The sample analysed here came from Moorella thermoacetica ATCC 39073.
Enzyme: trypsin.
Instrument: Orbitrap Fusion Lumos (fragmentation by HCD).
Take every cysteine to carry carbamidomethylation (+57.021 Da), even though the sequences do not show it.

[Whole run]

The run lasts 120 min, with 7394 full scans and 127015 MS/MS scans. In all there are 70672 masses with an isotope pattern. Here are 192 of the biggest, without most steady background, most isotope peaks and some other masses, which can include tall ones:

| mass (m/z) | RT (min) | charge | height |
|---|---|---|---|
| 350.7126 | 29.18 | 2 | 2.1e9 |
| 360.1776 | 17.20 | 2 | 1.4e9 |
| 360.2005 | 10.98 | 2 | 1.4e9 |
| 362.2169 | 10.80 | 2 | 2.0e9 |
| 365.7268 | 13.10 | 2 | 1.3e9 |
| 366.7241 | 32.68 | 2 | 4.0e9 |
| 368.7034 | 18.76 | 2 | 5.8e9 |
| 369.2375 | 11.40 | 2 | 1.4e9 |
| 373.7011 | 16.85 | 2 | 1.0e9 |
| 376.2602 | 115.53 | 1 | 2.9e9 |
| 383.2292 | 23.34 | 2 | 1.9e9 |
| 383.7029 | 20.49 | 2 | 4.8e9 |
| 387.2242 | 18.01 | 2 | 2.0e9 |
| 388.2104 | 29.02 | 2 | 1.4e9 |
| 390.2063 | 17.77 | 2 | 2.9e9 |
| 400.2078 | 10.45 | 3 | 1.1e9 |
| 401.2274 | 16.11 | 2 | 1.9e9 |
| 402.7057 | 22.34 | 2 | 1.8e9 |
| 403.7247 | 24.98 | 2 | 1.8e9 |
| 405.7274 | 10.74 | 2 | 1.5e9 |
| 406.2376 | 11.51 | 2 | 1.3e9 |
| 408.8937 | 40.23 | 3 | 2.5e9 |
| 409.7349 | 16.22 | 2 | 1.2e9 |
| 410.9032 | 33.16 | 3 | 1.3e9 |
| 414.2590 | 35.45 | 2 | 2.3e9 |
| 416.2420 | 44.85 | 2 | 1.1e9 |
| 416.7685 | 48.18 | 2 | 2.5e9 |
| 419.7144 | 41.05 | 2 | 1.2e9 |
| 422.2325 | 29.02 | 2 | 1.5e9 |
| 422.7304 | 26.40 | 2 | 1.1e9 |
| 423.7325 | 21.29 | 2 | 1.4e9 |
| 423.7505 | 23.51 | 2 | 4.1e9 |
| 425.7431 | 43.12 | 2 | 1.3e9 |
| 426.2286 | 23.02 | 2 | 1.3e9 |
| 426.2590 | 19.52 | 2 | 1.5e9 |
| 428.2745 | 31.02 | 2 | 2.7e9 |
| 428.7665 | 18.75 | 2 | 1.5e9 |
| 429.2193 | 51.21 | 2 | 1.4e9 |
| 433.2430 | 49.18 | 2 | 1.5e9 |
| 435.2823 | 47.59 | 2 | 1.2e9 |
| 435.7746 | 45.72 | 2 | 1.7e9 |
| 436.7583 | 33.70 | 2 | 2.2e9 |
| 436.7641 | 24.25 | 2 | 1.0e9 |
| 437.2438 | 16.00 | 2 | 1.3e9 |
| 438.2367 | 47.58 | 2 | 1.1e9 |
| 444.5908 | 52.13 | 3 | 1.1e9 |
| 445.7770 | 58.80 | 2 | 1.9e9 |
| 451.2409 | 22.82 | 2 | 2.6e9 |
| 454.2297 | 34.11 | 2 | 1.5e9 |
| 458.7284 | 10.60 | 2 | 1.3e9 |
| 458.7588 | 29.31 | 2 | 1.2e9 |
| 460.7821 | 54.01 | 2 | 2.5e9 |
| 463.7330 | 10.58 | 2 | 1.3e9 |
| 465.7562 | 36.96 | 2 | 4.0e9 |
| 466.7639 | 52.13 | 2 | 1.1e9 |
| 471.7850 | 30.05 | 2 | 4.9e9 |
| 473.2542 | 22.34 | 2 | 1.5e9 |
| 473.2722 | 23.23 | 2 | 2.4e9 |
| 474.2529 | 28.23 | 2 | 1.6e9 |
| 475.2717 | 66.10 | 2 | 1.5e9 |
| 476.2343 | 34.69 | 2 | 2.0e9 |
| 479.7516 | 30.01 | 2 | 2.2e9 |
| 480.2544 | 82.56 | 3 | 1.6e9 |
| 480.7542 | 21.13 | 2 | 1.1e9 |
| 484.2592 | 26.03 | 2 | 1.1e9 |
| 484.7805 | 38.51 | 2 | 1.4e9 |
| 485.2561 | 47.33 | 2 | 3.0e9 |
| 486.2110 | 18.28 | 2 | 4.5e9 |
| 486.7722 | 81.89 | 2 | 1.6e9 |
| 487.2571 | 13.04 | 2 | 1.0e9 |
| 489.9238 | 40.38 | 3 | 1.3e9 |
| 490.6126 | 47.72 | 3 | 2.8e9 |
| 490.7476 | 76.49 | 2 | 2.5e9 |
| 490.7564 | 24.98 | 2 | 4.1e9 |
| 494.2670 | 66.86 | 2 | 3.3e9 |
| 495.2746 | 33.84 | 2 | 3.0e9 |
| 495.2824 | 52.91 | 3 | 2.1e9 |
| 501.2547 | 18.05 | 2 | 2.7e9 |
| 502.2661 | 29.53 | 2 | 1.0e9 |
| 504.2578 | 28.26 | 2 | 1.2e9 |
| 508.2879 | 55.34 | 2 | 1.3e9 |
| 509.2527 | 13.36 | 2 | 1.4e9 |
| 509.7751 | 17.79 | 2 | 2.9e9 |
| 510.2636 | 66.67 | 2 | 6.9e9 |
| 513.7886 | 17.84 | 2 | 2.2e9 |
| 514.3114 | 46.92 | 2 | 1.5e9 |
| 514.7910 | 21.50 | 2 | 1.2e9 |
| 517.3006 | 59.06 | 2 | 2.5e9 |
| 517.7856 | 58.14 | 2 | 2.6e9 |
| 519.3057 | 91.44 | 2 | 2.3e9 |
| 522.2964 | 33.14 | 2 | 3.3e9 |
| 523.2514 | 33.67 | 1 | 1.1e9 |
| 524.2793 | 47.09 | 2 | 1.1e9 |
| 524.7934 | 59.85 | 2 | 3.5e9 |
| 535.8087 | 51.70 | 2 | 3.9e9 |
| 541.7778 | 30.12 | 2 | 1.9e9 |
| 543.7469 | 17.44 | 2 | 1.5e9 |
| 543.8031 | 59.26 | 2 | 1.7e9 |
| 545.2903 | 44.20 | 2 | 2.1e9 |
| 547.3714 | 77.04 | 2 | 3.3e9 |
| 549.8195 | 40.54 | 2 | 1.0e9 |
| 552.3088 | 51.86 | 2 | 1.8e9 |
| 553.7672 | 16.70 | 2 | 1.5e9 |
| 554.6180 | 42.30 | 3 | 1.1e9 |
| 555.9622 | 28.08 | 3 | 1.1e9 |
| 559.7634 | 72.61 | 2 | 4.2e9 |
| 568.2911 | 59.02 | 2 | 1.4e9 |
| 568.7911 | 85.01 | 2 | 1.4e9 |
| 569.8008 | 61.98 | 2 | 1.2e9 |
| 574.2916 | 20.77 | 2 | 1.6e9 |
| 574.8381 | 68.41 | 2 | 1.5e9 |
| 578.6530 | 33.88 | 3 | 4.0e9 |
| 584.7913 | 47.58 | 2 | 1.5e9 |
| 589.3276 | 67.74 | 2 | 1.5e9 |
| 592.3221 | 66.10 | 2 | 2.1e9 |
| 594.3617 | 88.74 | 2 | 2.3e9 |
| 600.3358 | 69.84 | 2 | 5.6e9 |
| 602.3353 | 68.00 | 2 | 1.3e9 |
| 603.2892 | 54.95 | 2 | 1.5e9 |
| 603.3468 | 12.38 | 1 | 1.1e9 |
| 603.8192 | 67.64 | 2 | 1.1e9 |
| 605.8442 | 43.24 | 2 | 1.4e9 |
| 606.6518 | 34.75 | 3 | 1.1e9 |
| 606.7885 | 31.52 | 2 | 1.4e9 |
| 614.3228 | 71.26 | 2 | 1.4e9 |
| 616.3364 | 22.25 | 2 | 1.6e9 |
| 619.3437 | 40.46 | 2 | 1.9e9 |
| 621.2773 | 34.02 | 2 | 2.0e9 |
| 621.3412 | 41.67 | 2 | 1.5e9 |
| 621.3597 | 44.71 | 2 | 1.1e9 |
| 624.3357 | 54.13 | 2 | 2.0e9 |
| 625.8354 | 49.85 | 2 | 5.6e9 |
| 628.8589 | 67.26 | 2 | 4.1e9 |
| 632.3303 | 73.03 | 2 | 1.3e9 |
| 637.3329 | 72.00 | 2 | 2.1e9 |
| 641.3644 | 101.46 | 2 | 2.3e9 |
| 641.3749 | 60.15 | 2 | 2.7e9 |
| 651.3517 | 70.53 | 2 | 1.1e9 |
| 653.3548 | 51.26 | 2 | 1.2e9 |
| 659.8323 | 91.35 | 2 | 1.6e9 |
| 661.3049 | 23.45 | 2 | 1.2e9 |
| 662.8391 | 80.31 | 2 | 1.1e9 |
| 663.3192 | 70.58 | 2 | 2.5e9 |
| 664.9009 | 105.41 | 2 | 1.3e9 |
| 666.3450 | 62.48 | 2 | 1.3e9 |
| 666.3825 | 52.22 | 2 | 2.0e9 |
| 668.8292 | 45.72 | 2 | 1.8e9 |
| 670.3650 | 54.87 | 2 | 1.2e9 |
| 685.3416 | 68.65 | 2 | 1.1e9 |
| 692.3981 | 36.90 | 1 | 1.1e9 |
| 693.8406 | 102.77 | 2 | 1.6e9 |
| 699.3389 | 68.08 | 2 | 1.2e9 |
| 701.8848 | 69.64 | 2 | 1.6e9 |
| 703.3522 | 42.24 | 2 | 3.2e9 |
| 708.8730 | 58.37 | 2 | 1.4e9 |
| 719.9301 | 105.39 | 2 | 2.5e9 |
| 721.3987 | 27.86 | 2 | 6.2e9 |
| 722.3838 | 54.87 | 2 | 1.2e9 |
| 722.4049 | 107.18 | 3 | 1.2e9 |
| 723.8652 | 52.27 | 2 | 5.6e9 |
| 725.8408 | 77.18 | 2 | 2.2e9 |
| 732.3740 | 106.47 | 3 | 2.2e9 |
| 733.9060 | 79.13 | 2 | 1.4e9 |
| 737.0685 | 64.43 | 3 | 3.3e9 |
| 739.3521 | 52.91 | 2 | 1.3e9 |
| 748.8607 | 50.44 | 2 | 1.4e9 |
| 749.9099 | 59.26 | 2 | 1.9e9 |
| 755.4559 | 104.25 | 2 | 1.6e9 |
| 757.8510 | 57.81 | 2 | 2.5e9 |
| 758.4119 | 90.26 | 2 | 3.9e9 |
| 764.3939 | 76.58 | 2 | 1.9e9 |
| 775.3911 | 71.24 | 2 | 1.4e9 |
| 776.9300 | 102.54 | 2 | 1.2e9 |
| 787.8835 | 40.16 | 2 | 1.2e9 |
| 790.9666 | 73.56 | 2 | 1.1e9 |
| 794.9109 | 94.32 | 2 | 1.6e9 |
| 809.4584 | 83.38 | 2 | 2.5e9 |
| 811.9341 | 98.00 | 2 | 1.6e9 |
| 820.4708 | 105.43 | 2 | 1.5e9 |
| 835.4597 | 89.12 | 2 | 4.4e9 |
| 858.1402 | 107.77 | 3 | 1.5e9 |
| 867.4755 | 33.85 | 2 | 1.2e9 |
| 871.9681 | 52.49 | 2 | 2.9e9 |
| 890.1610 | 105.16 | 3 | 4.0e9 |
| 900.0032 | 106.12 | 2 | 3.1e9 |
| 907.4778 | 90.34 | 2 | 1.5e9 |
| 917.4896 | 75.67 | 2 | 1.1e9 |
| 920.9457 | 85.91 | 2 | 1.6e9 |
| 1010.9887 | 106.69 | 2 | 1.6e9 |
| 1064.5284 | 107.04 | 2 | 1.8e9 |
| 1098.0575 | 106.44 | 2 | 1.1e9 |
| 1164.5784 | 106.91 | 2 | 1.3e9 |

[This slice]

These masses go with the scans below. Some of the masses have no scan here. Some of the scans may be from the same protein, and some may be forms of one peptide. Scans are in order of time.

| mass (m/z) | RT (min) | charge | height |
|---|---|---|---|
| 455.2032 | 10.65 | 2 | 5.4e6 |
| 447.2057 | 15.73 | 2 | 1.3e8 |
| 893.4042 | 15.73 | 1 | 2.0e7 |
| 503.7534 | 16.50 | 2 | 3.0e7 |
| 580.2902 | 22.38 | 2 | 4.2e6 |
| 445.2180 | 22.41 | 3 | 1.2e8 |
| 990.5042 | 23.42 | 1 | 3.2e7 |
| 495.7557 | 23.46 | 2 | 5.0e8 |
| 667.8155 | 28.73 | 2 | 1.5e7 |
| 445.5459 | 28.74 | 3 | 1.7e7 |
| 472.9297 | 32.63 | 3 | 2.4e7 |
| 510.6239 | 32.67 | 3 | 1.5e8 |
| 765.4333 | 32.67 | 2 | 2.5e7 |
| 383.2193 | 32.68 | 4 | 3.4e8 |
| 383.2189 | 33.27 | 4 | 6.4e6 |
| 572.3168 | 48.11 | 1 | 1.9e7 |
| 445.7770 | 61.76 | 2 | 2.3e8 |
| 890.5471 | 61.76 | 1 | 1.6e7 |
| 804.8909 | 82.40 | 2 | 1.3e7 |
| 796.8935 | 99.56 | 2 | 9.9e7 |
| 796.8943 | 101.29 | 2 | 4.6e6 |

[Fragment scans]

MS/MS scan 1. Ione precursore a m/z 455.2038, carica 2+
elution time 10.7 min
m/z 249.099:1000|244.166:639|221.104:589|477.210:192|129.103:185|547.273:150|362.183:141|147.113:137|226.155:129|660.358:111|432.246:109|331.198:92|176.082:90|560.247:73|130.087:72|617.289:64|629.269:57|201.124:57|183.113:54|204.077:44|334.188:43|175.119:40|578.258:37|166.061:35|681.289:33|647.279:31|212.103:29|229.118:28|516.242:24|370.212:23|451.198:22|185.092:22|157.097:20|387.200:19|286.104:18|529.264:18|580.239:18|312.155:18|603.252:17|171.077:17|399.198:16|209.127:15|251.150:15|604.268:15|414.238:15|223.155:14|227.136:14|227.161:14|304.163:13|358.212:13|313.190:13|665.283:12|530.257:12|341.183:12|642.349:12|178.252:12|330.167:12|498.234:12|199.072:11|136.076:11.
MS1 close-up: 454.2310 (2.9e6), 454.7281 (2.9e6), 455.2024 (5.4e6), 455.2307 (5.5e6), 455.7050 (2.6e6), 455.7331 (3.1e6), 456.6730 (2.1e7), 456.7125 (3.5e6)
Annotation:
y1: 175.119
y2: 304.163
y3: 451.198
y4: 580.239
y5: 681.289
b2: 229.118
b3: 330.167
y3-CH4SO: 387.200
y4-CH4SO: 516.242
y5-CH4SO: 617.289
b3-H2O: 312.155
a2: 201.124
Leading candidate: EVTEM[+15.9949]ER, 90%
Protein: Aspartokinase (Moth_1304, Q2RIX2)

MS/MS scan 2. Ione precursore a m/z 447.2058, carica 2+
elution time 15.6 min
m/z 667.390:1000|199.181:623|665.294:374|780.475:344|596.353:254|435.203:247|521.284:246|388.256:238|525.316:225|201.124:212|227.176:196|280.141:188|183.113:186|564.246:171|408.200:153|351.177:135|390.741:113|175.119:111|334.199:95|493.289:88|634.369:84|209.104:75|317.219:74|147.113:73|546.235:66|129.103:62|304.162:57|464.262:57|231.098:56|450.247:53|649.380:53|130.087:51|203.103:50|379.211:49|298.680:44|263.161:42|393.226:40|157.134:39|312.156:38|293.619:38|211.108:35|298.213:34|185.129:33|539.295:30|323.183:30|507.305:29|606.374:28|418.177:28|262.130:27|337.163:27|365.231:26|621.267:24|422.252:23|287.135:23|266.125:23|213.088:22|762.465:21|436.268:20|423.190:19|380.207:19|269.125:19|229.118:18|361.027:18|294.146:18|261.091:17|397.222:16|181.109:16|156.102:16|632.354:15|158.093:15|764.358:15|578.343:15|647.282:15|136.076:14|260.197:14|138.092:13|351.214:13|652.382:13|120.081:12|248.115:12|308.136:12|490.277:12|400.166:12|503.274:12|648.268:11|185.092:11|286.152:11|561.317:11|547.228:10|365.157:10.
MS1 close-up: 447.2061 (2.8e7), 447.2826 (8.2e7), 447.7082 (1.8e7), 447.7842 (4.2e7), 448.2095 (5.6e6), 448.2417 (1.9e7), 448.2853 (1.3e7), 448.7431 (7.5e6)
Compared with scan 1, this peptide measures about 16.00 Da lighter. Shared peaks include that scan's b2, y1 and y2. Moved by the same mass: that scan's y3 to 435.203, y4 to 564.246, y5 to 665.294.
Annotation:
y1: 175.119
y2: 304.162
y3: 435.203
y4: 564.246
y5: 665.294
y6: 764.358
b2: 229.118
y1-NH3: 158.093
y2-H2O: 286.152
y2-NH3: 287.135
y3-NH3: 418.177
y4-H2O: 546.235
y5-H2O: 647.282
y5-NH3: 648.268
b2-H2O: 211.108
b3-H2O: 312.156
a2: 201.124
Leading candidate: EVTEMER, 99%
Protein: Aspartokinase (Moth_1304, Q2RIX2)
Probably mixed in: ILAAHAGLK (2+), giving y1 147.113, b2 227.176, y2 260.197, b3 298.213, y3 317.219, y4 388.256, y5 525.316, y6 596.353, b7 634.369, y7 667.390, y8 780.475

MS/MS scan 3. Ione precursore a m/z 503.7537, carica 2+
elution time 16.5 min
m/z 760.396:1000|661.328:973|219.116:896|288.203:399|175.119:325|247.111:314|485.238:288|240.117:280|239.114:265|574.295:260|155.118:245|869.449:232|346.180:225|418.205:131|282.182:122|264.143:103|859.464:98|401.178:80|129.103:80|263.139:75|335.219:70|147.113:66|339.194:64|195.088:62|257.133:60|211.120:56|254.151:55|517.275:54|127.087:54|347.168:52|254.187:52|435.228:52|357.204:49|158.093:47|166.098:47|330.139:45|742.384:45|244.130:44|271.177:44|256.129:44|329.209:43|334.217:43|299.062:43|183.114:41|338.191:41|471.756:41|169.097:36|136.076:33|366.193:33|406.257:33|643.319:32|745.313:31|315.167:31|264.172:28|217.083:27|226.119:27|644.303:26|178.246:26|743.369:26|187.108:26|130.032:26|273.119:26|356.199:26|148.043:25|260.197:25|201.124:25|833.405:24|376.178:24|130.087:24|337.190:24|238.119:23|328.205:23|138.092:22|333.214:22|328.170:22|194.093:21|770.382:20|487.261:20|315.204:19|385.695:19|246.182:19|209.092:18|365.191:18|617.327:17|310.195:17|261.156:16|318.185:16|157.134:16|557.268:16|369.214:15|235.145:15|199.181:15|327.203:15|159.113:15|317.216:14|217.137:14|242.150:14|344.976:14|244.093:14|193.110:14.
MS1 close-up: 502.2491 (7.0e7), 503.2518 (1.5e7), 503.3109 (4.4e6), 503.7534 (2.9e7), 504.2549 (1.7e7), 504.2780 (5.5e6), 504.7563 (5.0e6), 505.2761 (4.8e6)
Annotation:
y1: 175.119
y3: 347.168
y4: 418.205
y5: 517.275
y6: 574.295
y7: 661.328
y8: 760.396
y9: 859.464
b2: 247.111
b3: 346.180
y1-NH3: 158.093
y2-NH3: 273.119
y3-NH3: 330.139
y4-NH3: 401.178
y6-NH3: 557.268
y7-H2O: 643.319
y7-NH3: 644.303
y8-H2O: 742.384
y8-NH3: 743.369
b2-CH4SO: 183.114
b3-CH4SO: 282.182
b3-H2O: 328.170
b4-CH4SO: 369.214
a2: 219.116
a3: 318.185
precursor-CH4SO²⁺: 471.756
int(VS-CO): 159.113
int(VS-H2O): 169.097
int(VS): 187.108
int(VSG-H2O): 226.119
int(AGD): 244.093
int(VSG): 244.130
int(SGVA): 315.167
Leading candidate: M[+15.9949]VVSGVAGDR, 99%
Protein: Aspartokinase (Moth_1304, Q2RIX2)

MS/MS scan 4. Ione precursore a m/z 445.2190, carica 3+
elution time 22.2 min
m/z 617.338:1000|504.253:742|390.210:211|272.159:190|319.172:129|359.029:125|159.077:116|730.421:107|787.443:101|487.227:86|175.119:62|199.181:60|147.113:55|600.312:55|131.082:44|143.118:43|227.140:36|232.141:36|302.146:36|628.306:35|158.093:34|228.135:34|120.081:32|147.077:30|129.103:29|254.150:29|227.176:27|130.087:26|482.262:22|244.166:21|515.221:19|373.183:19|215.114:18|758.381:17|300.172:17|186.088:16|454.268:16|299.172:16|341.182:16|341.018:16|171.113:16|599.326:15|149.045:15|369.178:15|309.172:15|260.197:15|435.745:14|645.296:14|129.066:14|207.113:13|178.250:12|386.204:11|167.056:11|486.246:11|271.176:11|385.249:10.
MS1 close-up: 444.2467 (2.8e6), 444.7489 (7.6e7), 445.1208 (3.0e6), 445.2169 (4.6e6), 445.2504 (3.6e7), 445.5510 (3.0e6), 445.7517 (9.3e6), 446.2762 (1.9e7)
Annotation:
y1: 147.113
y1-H2O: 129.103
y1-NH3: 130.087
a2: 147.077
F immonium: 120.081
Leading candidate: SSFNDHEGTLVK, 60%
Protein: Aspartokinase (Moth_1304, Q2RIX2), if the peptide is right
Probably mixed in: TGILNASGR (2+), giving b2 159.077, y1 175.119, y2 232.141, b3 272.159, y3 319.172, y4 390.210, y5 504.253, y6 617.338, y7 730.421, y8 787.443

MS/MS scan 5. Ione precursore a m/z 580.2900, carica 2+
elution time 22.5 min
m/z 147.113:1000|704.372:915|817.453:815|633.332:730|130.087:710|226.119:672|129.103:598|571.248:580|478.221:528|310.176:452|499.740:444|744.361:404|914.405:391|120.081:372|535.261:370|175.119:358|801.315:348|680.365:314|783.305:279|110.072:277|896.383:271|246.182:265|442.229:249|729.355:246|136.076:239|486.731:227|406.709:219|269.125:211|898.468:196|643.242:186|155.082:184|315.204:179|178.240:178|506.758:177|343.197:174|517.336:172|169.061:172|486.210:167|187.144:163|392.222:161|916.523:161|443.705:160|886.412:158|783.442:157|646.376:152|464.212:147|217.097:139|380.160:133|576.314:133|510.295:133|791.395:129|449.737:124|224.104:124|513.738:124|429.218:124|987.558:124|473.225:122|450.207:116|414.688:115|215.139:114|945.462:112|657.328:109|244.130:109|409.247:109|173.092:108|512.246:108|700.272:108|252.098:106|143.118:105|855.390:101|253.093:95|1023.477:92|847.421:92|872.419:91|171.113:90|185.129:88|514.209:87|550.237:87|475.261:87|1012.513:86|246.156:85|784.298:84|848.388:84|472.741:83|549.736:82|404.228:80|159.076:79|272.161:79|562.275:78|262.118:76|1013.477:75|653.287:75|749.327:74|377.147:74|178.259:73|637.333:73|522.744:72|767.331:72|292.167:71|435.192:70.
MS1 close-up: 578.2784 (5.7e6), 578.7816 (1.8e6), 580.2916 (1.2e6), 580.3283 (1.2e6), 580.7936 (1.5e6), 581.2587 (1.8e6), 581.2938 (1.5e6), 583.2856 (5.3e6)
Annotation:
y1: 147.113
y2: 246.182
y5: 517.336
y6: 646.376
y7: 783.442
y7²⁺: 392.222
y8: 898.468
y8²⁺: 449.737
y9: 1012.513
y9²⁺: 506.758
b2: 262.118
b3: 377.147
b4: 514.209
b5: 643.242
b6: 700.272
b7: 801.315
b8: 914.405
b9: 1013.477
y1-H2O: 129.103
y1-NH3: 130.087
b7-H2O: 783.305
b7-NH3: 784.298
b8-H2O: 896.383
a4: 486.210
a8: 886.412
int(GTL): 272.161
H immonium: 110.072
F immonium: 120.081
Leading candidate: FNDHEGTLVK, 99%
Protein: Aspartokinase (Moth_1304, Q2RIX2)

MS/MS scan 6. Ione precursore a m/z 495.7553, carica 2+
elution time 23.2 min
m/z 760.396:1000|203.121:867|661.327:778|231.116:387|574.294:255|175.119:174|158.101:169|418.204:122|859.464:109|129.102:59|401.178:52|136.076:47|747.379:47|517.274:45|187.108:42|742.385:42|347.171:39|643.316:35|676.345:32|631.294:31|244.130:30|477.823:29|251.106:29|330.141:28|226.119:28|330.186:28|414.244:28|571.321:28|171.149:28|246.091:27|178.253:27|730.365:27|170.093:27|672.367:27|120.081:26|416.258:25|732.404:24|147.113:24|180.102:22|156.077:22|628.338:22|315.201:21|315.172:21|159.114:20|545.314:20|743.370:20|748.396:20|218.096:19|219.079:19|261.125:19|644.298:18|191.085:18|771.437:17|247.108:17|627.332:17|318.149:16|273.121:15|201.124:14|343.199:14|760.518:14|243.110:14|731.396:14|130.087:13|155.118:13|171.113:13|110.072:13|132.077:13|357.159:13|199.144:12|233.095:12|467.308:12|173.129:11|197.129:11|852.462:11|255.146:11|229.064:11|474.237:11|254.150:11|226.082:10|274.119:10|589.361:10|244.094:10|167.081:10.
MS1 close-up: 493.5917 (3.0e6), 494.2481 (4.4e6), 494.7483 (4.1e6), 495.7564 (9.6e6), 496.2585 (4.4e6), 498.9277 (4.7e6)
Relative to scan 3, the neutral mass is about 16.00 Da lighter. Shared peaks include that scan's y1, y3, y4, y5, y6, y7, y8 and y9. Moved by the same mass: that scan's b2 to 231.116, b3 to 330.186.
Annotation:
y1: 175.119
y3: 347.171
y4: 418.204
y5: 517.274
y6: 574.294
y7: 661.327
y8: 760.396
y9: 859.464
b2: 231.116
b3: 330.186
b5: 474.237
y2-NH3: 273.121
y3-NH3: 330.141
y4-NH3: 401.178
y7-H2O: 643.316
y7-NH3: 644.298
y8-H2O: 742.385
y8-NH3: 743.370
a2: 203.121
int(VS-CO): 159.114
int(VA): 171.113
int(VV-CO): 171.149
int(VS): 187.108
int(VV): 199.144
int(VSG-H2O): 226.119
int(AGD): 244.094
int(VSG): 244.130
int(VVSG): 343.199
Leading candidate: MVVSGVAGDR, 99%
Protein: Aspartokinase (Moth_1304, Q2RIX2)

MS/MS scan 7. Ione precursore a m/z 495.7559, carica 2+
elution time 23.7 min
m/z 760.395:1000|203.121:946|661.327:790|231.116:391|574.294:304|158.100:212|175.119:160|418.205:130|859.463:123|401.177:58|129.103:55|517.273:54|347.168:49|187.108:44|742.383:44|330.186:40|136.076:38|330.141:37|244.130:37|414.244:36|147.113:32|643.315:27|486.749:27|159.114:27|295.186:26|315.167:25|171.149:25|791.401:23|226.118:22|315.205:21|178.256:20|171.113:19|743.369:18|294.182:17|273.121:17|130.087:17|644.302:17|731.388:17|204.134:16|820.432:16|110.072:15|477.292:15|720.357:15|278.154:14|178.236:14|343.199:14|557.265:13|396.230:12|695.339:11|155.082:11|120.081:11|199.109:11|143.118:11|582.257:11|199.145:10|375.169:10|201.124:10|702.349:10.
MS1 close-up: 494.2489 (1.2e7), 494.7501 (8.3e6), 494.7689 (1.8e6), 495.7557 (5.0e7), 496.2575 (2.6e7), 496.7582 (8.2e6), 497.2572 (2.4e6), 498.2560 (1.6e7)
Same precursor as scan 6 and at about the same time. Shared peaks include scan 6's y1, y3, y4, y5, y6, y7, y8 and y9.
Annotation:
y1: 175.119
y3: 347.168
y4: 418.205
y5: 517.273
y6: 574.294
y7: 661.327
y8: 760.395
y9: 859.463
b2: 231.116
b3: 330.186
y2-NH3: 273.121
y3-NH3: 330.141
y4-NH3: 401.177
y6-NH3: 557.265
y7-H2O: 643.315
y7-NH3: 644.302
y8-H2O: 742.383
y8-NH3: 743.369
a2: 203.121
precursor-H2O²⁺: 486.749
int(VA-CO): 143.118
int(VS-CO): 159.114
int(VA): 171.113
int(VV-CO): 171.149
int(VS): 187.108
int(VV): 199.145
int(VSG-H2O): 226.118
int(VSG): 244.130
int(SGVA): 315.167
int(VVSG): 343.199
Leading candidate: MVVSGVAGDR, 99%
Protein: Aspartokinase (Moth_1304, Q2RIX2)

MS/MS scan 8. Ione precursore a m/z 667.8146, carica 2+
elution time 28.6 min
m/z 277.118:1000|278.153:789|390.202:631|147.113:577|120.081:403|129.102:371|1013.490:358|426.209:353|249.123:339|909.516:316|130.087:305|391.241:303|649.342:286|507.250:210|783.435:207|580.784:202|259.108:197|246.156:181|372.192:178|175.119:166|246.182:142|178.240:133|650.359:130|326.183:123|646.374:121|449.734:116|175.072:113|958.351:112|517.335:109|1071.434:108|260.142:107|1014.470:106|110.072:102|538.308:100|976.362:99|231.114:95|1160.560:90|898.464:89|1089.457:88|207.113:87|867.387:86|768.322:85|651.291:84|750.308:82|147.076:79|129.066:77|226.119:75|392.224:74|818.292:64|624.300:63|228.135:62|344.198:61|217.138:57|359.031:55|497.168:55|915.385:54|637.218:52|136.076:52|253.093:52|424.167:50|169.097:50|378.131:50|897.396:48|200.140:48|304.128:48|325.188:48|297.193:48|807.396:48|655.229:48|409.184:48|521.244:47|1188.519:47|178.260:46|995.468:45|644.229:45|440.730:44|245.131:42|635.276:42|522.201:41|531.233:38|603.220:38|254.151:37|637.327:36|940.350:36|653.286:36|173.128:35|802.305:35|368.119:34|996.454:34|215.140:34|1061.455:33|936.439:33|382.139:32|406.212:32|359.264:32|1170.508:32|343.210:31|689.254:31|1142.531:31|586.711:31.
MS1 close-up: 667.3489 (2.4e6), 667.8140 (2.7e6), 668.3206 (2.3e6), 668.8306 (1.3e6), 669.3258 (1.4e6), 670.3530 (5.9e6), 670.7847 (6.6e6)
Relative to scan 5, the neutral mass is about 175.05 Da heavier. Shared peaks include that scan's y1, y2, y5, y6, y7, y7²⁺, y8 and y8²⁺. Moved by the same mass: that scan's b4 to 689.254 (b6 here), b5 to 818.292 (b7 here), b7 to 976.362 (b9 here), b8 to 1089.457 (b10 here), b9 to 1188.519 (b11 here).
Annotation:
y1: 147.113
y2: 246.182
y3: 359.264
y5: 517.335
y6: 646.374
y7: 783.435
y7²⁺: 392.224
y8: 898.464
y8²⁺: 449.734
y9: 1013.490
y9²⁺: 507.250
y10: 1160.560
y10²⁺: 580.784
y11²⁺: 624.300
b2: 175.072
b6: 689.254
b7: 818.292
b9: 976.362
b10: 1089.457
b11: 1188.519
y1-H2O: 129.102
y1-NH3: 130.087
y8-H2O²⁺: 440.730
b3-H2O: 304.128
b9-H2O: 958.351
b10-H2O: 1071.434
b11-H2O: 1170.508
a2: 147.076
a10: 1061.455
int(N[+0.9840]DH): 368.119
int(FN[+0.9840]D): 378.131
int(DHE): 382.139
H immonium: 110.072
F immonium: 120.081
Leading candidate: SSFN[+0.9840]DHEGTLVK, 99%
Protein: Aspartokinase (Moth_1304, Q2RIX2)

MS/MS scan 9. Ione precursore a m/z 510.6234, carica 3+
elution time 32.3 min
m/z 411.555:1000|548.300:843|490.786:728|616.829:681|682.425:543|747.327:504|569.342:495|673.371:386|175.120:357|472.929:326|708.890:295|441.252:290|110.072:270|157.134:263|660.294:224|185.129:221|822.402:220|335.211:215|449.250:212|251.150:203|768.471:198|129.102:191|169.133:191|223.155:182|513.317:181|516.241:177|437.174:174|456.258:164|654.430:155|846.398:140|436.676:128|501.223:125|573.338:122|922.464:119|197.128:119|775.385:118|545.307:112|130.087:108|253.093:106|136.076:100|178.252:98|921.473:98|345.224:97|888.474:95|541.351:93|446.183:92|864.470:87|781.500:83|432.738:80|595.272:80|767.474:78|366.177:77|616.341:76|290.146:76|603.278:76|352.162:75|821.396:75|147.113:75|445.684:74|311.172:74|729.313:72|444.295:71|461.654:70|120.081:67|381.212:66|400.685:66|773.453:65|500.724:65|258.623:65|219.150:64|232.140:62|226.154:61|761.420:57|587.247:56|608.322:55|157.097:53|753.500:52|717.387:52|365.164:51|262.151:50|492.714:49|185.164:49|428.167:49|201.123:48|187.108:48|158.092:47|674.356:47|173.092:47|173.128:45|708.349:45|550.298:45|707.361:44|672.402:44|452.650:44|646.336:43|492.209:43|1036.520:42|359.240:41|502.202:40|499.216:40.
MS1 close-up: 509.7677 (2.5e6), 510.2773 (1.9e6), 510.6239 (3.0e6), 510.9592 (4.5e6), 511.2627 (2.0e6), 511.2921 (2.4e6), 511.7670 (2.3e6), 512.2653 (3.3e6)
Annotation:
y1: 175.120
y3: 359.240
y5: 513.317
y6²⁺: 335.211
y8²⁺: 441.252
y9²⁺: 490.786
y10²⁺: 548.300
y11²⁺: 616.829
y11³⁺: 411.555
y12²⁺: 673.371
y12³⁺: 449.250
y13²⁺: 708.890
y13³⁺: 472.929
b2: 185.129
b5: 550.298
y1-NH3: 158.092
y8-NH3: 864.470
y8-NH3²⁺: 432.738
a2: 157.134
int(HDV): 352.162
int(LHD): 366.177
H immonium: 110.072
Leading candidate: IALHDVPDRPGIAR, 99%
Protein: Aspartokinase (Moth_1304, Q2RIX2)
Probably mixed in: RAEVILVSGSPEDR (3+), giving y2 290.146, b4 456.258, y4 516.241, b5 569.342, y5 603.278, y6 660.294, b6 682.425, y7 747.327, y8 846.398

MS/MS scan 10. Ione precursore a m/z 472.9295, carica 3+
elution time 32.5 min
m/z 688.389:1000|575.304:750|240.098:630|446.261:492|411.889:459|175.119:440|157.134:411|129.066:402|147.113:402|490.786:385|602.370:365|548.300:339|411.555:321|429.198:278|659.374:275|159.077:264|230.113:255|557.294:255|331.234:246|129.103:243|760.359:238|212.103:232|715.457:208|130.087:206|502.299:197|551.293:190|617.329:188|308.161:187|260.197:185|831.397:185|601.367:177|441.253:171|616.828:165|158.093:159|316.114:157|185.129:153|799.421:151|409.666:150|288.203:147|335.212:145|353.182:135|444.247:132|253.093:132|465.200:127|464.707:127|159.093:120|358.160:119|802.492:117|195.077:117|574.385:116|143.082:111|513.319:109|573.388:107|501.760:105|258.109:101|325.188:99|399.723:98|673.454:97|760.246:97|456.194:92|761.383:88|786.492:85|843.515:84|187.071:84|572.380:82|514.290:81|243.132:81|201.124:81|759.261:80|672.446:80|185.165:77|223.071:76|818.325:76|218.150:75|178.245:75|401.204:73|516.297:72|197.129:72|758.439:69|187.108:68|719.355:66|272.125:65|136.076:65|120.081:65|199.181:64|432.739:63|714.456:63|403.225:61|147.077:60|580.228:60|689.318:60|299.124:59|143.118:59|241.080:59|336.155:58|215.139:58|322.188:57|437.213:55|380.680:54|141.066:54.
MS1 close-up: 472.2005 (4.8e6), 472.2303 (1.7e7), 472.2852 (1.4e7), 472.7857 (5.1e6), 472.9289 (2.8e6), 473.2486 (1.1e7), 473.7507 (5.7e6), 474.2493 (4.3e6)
Compared with scan 9, this peptide measures about 113.08 Da lighter. Shared peaks include scan 9's y1, y5, y6²⁺, y8²⁺, y9²⁺, y10²⁺, y11²⁺ and y11³⁺. Moved by the same mass: scan 9's b5 to 437.213 (b4 here).
Annotation:
y1: 175.119
y5: 513.319
y6²⁺: 335.212
y8²⁺: 441.253
y9²⁺: 490.786
y10²⁺: 548.300
y11²⁺: 616.828
y11³⁺: 411.555
b2: 185.129
b3: 322.188
b4: 437.213
y1-NH3: 158.093
y8-NH3²⁺: 432.739
a2: 157.134
y11³⁺ M+1: 411.889
y11²⁺ M+1: 617.329
Leading candidate: ALHDVPDRPGIAR, 99%
Protein: Aspartokinase (Moth_1304, Q2RIX2)

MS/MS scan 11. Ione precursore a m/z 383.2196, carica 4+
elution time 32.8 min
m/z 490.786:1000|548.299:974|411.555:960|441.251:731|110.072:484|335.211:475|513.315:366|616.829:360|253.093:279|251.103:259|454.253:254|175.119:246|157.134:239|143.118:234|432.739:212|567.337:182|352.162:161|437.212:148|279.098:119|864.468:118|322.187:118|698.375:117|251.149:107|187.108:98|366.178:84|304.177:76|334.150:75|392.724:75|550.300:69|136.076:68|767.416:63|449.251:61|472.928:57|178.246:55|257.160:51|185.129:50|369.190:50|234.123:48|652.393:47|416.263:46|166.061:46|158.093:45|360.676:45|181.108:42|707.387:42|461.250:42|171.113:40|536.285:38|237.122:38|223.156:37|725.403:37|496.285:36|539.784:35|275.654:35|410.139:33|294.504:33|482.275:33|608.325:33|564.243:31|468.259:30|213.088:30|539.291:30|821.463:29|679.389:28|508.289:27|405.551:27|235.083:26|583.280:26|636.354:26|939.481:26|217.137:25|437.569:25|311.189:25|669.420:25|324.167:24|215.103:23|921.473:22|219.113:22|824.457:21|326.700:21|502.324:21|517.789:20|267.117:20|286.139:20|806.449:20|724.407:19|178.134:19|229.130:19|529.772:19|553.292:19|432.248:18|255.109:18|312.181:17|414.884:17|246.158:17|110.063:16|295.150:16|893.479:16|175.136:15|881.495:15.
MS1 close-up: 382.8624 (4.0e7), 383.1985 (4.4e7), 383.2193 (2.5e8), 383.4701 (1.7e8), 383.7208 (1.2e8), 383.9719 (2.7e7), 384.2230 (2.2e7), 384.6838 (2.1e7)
The same neutral mass as scan 9, at another charge and at about the same time. Shared peaks include that scan's y6²⁺, y8²⁺, y9²⁺, y10²⁺, y11²⁺, y11³⁺, y12³⁺ and y13³⁺.
Annotation:
y1: 175.119
y2: 246.158
y4: 416.263
y5: 513.315
y5²⁺: 257.160
y6: 669.420
y6²⁺: 335.211
y7²⁺: 392.724
y8: 881.495
y8²⁺: 441.251
y8³⁺: 294.504
y9²⁺: 490.786
y10²⁺: 548.299
y11²⁺: 616.829
y11³⁺: 411.555
y12³⁺: 449.251
y13³⁺: 472.928
b2: 185.129
b5: 550.300
b5²⁺: 275.654
y1-NH3: 158.093
y2-NH3: 229.130
y5-NH3: 496.285
y6-NH3: 652.393
y6-NH3²⁺: 326.700
y7-NH3: 767.416
y8-NH3: 864.468
y8-H2O²⁺: 432.248
y8-NH3²⁺: 432.739
y9-NH3²⁺: 482.275
y10-H2O²⁺: 539.291
y10-NH3²⁺: 539.784
a2: 157.134
int(DV-CO): 187.108
int(PD): 213.088
int(DV): 215.103
int(LH-CO): 223.156
int(LH): 251.149
int(HD): 253.093
int(ALH): 322.187
int(HDV): 352.162
int(LHD): 366.178
int(PDR): 369.190
int(ALHD): 437.212
int(VPDR): 468.259
H immonium: 110.072
Leading candidate: IALHDVPDRPGIAR, 99%
Protein: Aspartokinase (Moth_1304, Q2RIX2)
Probably mixed in: AVDYMIAAHR (3+), giving b2 171.113, b3 286.139, y2 312.181, y4 454.253, y5 567.337, y6 698.375

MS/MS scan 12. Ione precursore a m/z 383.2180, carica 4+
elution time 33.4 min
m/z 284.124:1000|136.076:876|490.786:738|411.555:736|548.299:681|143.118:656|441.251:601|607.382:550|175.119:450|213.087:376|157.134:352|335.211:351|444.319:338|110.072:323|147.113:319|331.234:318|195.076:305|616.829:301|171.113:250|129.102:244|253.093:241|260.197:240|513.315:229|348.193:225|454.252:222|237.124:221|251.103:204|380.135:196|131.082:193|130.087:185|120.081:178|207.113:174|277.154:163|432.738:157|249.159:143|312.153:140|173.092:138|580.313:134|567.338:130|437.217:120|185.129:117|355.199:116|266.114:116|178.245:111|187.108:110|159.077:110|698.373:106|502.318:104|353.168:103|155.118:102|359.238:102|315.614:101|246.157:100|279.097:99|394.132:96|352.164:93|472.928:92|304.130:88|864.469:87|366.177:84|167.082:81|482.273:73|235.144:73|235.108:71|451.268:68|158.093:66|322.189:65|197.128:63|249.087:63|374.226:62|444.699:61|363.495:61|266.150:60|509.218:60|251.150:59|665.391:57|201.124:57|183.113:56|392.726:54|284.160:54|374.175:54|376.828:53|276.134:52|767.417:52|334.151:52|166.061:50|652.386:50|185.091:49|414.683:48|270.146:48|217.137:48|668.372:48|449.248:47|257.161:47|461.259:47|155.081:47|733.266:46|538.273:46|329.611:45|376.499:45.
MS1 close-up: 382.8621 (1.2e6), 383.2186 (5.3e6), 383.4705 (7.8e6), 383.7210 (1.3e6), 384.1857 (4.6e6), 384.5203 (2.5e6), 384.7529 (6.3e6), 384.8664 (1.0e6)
Same neutral mass as scan 9, at another charge. The peaks in common include scan 9's y6²⁺, y8²⁺, y9²⁺, y10²⁺, y11²⁺, y11³⁺, y12³⁺ and y13³⁺.
Annotation:
y1: 175.119
y2: 246.157
y3: 359.238
y5: 513.315
y5²⁺: 257.161
y6²⁺: 335.211
y7²⁺: 392.726
y8²⁺: 441.251
y9²⁺: 490.786
y10²⁺: 548.299
y11²⁺: 616.829
y11³⁺: 411.555
y12³⁺: 449.248
y13³⁺: 472.928
b2: 185.129
y1-NH3: 158.093
y6-NH3: 652.386
y7-NH3: 767.417
y8-NH3: 864.469
y8-NH3²⁺: 432.738
y9-NH3²⁺: 482.273
a2: 157.134
int(DVP): 312.153
int(ALH): 322.189
int(HDV): 352.164
int(LHD): 366.177
int(ALHD): 437.217
H immonium: 110.072
Leading candidate: IALHDVPDRPGIAR, 99%
Protein: Aspartokinase (Moth_1304, Q2RIX2)

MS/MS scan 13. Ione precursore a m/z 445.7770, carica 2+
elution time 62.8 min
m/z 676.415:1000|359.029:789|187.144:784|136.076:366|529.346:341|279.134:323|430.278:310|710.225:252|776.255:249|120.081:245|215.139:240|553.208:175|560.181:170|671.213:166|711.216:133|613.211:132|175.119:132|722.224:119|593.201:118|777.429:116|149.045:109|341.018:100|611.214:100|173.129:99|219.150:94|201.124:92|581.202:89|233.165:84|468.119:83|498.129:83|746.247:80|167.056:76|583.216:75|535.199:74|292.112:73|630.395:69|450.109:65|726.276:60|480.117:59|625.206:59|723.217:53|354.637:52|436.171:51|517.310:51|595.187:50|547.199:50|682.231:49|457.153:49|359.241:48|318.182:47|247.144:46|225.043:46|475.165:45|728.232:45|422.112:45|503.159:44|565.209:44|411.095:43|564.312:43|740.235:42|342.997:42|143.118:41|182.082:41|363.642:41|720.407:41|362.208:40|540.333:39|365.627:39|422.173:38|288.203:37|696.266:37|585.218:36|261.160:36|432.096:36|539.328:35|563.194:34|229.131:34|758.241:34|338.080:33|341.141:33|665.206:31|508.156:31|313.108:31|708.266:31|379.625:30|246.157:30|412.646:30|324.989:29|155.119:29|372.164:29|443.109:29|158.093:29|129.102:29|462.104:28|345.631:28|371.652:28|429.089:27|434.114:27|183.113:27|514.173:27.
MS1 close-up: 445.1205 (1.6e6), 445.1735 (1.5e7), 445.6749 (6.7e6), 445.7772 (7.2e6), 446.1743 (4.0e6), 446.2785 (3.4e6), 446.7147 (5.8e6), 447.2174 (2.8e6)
Annotation:
y1: 175.119
y2: 246.157
y3: 359.241
y4: 430.278
y5: 529.346
y6: 676.415
b2: 215.139
b3: 362.208
y1-NH3: 158.093
y2-NH3: 229.131
a2: 187.144
int(FVA): 318.182
F immonium: 120.081
Leading candidate: TLFVALAR, 99%
Protein: Aspartokinase (Moth_1304, Q2RIX2)

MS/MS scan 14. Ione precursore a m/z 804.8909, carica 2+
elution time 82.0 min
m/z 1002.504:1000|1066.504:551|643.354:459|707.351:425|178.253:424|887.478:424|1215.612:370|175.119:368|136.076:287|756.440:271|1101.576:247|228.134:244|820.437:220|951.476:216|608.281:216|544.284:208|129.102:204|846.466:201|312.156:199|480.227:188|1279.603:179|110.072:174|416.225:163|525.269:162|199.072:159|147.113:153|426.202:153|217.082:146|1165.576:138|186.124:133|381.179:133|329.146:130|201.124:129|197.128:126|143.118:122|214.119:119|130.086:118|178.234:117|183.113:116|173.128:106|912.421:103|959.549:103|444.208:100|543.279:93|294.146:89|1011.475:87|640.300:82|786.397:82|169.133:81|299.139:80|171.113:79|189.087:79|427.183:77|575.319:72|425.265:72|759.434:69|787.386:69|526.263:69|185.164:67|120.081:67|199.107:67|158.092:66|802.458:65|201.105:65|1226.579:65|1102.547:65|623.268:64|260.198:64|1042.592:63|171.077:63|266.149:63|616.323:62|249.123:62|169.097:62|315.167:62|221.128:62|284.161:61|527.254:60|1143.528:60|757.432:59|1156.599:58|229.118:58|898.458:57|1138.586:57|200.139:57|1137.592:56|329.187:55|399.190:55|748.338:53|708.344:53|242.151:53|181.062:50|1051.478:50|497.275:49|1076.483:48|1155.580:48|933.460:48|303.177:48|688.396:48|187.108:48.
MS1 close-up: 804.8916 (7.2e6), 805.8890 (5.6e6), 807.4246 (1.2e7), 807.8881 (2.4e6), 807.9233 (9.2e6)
Annotation:
y1: 175.119
y4: 480.227
y5: 608.281
y6: 707.351
y7: 820.437
y8: 951.476
y9: 1066.504
y10: 1165.576
y11: 1279.603
b2: 217.082
b4: 444.208
b5: 543.279
y1-NH3: 158.092
y4-CH4SO: 416.225
y5-CH4SO: 544.284
y6-CH4SO: 643.354
y7-CH4SO: 756.440
y8-CH4SO: 887.478
y8-H2O: 933.460
y9-CH4SO: 1002.504
y10-CH4SO: 1101.576
y11-CH4SO: 1215.612
b2-H2O: 199.072
b3-H2O: 312.156
b4-H2O: 426.202
b4-NH3: 427.183
b5-H2O: 525.269
a2: 189.087
int(SIN): 315.167
int(NVD): 329.146
Leading candidate: ESINVDMIVQSAM[+15.9949]R, 99%
Protein: Aspartokinase (Moth_1304, Q2RIX2)

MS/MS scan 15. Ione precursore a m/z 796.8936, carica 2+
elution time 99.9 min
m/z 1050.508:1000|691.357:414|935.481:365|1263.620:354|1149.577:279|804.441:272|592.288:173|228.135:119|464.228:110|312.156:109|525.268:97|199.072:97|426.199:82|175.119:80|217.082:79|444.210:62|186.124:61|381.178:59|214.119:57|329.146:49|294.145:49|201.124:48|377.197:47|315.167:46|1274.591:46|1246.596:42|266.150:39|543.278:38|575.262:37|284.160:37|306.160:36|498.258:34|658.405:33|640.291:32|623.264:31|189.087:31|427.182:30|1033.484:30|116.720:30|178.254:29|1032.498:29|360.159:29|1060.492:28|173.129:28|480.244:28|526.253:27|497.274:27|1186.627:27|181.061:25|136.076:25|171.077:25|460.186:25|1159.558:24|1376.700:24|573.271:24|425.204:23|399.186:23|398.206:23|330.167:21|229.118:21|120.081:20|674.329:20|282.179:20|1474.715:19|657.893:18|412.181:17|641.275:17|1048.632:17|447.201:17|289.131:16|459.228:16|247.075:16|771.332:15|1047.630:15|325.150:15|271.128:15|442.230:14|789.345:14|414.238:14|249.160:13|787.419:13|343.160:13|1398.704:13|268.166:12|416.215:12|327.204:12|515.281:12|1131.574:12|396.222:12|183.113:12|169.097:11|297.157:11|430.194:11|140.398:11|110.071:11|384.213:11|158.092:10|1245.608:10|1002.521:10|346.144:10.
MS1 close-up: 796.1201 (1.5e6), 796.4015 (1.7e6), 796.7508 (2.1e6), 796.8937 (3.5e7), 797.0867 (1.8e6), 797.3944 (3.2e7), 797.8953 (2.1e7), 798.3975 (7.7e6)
Relative to scan 14, this peptide measures about 15.99 Da lighter. Shared peaks include that scan's b2, b4, b5 and y1. Shifted by that mass: that scan's y4 to 464.228, y5 to 592.288, y6 to 691.357, y7 to 804.441, y8 to 935.481.
Annotation:
y1: 175.119
y2: 306.160
y3: 377.197
y4: 464.228
y5: 592.288
y6: 691.357
y7: 804.441
y8: 935.481
y9: 1050.508
y10: 1149.577
y11: 1263.620
y12: 1376.700
b2: 217.082
b3: 330.167
b4: 444.210
b5: 543.278
b7: 789.345
y1-NH3: 158.092
y2-NH3: 289.131
y4-NH3: 447.201
y5-NH3: 575.262
y6-NH3: 674.329
y7-NH3: 787.419
y9-H2O: 1032.498
y9-NH3: 1033.484
y10-H2O: 1131.574
y11-H2O: 1245.608
y11-NH3: 1246.596
b2-H2O: 199.072
b3-H2O: 312.156
b4-H2O: 426.199
b4-NH3: 427.182
b5-H2O: 525.268
b5-NH3: 526.253
b6-H2O: 640.291
b6-NH3: 641.275
b7-H2O: 771.332
a2: 189.087
a4: 416.215
a5: 515.281
int(SI-CO): 173.129
int(SI-H2O): 183.113
int(NV-CO): 186.124
int(SI): 201.124
int(NV): 214.119
int(IN): 228.135
int(DM): 247.075
int(SIN-H2O): 297.157
int(SIN): 315.167
int(INV): 327.204
int(NVD): 329.146
int(VDM): 346.144
int(DMI): 360.159
int(SINV): 414.238
int(INVD): 442.230
int(VDMI): 459.228
int(NVDM): 460.186
Leading candidate: ESINVDMIVQSAMR, 99%
Protein: Aspartokinase (Moth_1304, Q2RIX2)

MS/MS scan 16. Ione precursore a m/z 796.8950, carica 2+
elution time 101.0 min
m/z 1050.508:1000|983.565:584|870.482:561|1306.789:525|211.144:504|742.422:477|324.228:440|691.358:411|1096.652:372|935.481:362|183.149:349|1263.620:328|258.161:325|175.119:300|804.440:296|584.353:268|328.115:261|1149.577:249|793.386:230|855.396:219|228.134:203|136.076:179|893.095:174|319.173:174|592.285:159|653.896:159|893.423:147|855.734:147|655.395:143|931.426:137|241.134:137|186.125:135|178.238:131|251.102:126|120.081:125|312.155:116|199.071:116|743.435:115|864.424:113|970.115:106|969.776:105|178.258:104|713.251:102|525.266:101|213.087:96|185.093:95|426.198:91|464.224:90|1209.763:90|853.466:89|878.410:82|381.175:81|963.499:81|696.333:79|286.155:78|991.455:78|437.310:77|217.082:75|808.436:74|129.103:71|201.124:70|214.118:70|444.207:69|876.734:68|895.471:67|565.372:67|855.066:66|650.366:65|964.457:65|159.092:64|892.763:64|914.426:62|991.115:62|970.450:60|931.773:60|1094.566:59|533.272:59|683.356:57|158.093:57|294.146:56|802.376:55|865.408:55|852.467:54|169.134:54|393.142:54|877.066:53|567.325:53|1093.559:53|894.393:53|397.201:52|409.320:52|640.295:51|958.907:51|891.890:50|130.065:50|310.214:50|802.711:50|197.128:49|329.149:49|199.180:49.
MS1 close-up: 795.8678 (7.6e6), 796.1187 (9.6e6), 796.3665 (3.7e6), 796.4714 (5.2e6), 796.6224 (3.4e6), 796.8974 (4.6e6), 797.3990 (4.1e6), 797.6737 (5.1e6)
The same precursor as scan 15. Recurring here: that scan's y4, y5, y6, y7, y8, y9, y10 and y11.
Annotation:
y1: 175.119
y4: 464.224
y5: 592.285
y6: 691.358
y7: 804.440
y8: 935.481
y9: 1050.508
y10: 1149.577
y11: 1263.620
b2: 217.082
b4: 444.207
y1-NH3: 158.093
b2-H2O: 199.071
b3-H2O: 312.155
b4-H2O: 426.198
b5-H2O: 525.266
b6-H2O: 640.295
Leading candidate: ESINVDMIVQSAMR, 99%
Protein: Aspartokinase (Moth_1304, Q2RIX2)
Probably mixed in: WVPLLLQSAPQLAR (2+), giving b2 286.155, y5 584.353, y7 742.422, y8 870.482, y9 983.565, y10 1096.652, y12 1306.789

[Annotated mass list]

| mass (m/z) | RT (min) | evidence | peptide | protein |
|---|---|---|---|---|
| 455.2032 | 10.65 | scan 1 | EVTEM[+15.9949]ER | Aspartokinase (Q2RIX2) |
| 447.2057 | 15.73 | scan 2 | EVTEMER | Aspartokinase (Q2RIX2) |
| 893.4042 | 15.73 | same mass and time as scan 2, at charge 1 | EVTEMER | Aspartokinase (Q2RIX2) |
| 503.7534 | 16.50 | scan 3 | M[+15.9949]VVSGVAGDR | Aspartokinase (Q2RIX2) |
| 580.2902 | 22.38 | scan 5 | FNDHEGTLVK | Aspartokinase (Q2RIX2) |
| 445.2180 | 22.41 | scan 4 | SSFNDHEGTLVK (uncertain) | Aspartokinase (Q2RIX2), if the peptide is right |
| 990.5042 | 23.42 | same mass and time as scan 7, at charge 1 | MVVSGVAGDR | Aspartokinase (Q2RIX2) |
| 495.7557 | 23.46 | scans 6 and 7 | MVVSGVAGDR | Aspartokinase (Q2RIX2) |
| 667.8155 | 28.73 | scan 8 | SSFN[+0.9840]DHEGTLVK | Aspartokinase (Q2RIX2) |
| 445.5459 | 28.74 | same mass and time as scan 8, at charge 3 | SSFN[+0.9840]DHEGTLVK | Aspartokinase (Q2RIX2) |
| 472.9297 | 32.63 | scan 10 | ALHDVPDRPGIAR | Aspartokinase (Q2RIX2) |
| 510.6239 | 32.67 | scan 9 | IALHDVPDRPGIAR | Aspartokinase (Q2RIX2) |
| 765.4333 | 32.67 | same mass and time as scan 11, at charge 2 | IALHDVPDRPGIAR | Aspartokinase (Q2RIX2) |
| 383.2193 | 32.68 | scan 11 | IALHDVPDRPGIAR | Aspartokinase (Q2RIX2) |
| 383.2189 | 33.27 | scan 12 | IALHDVPDRPGIAR | Aspartokinase (Q2RIX2) |
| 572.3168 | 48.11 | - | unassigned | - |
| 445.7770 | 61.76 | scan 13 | TLFVALAR | Aspartokinase (Q2RIX2) |
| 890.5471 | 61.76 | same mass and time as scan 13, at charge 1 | TLFVALAR | Aspartokinase (Q2RIX2) |
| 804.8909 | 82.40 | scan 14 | ESINVDMIVQSAM[+15.9949]R | Aspartokinase (Q2RIX2) |
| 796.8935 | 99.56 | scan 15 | ESINVDMIVQSAMR | Aspartokinase (Q2RIX2) |
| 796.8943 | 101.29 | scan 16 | ESINVDMIVQSAMR | Aspartokinase (Q2RIX2) |

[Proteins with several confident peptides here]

- Scans 1, 2, 3, 5, 6, 7, 8, 9, 10, 11, 12, 13, 14, 15 and 16: 8 peptides of Aspartokinase (Moth_1304, Q2RIX2). These scans cover residues 230-248, 250-259 and 264-299 of its 405 residues. Scan 4 may belong here too.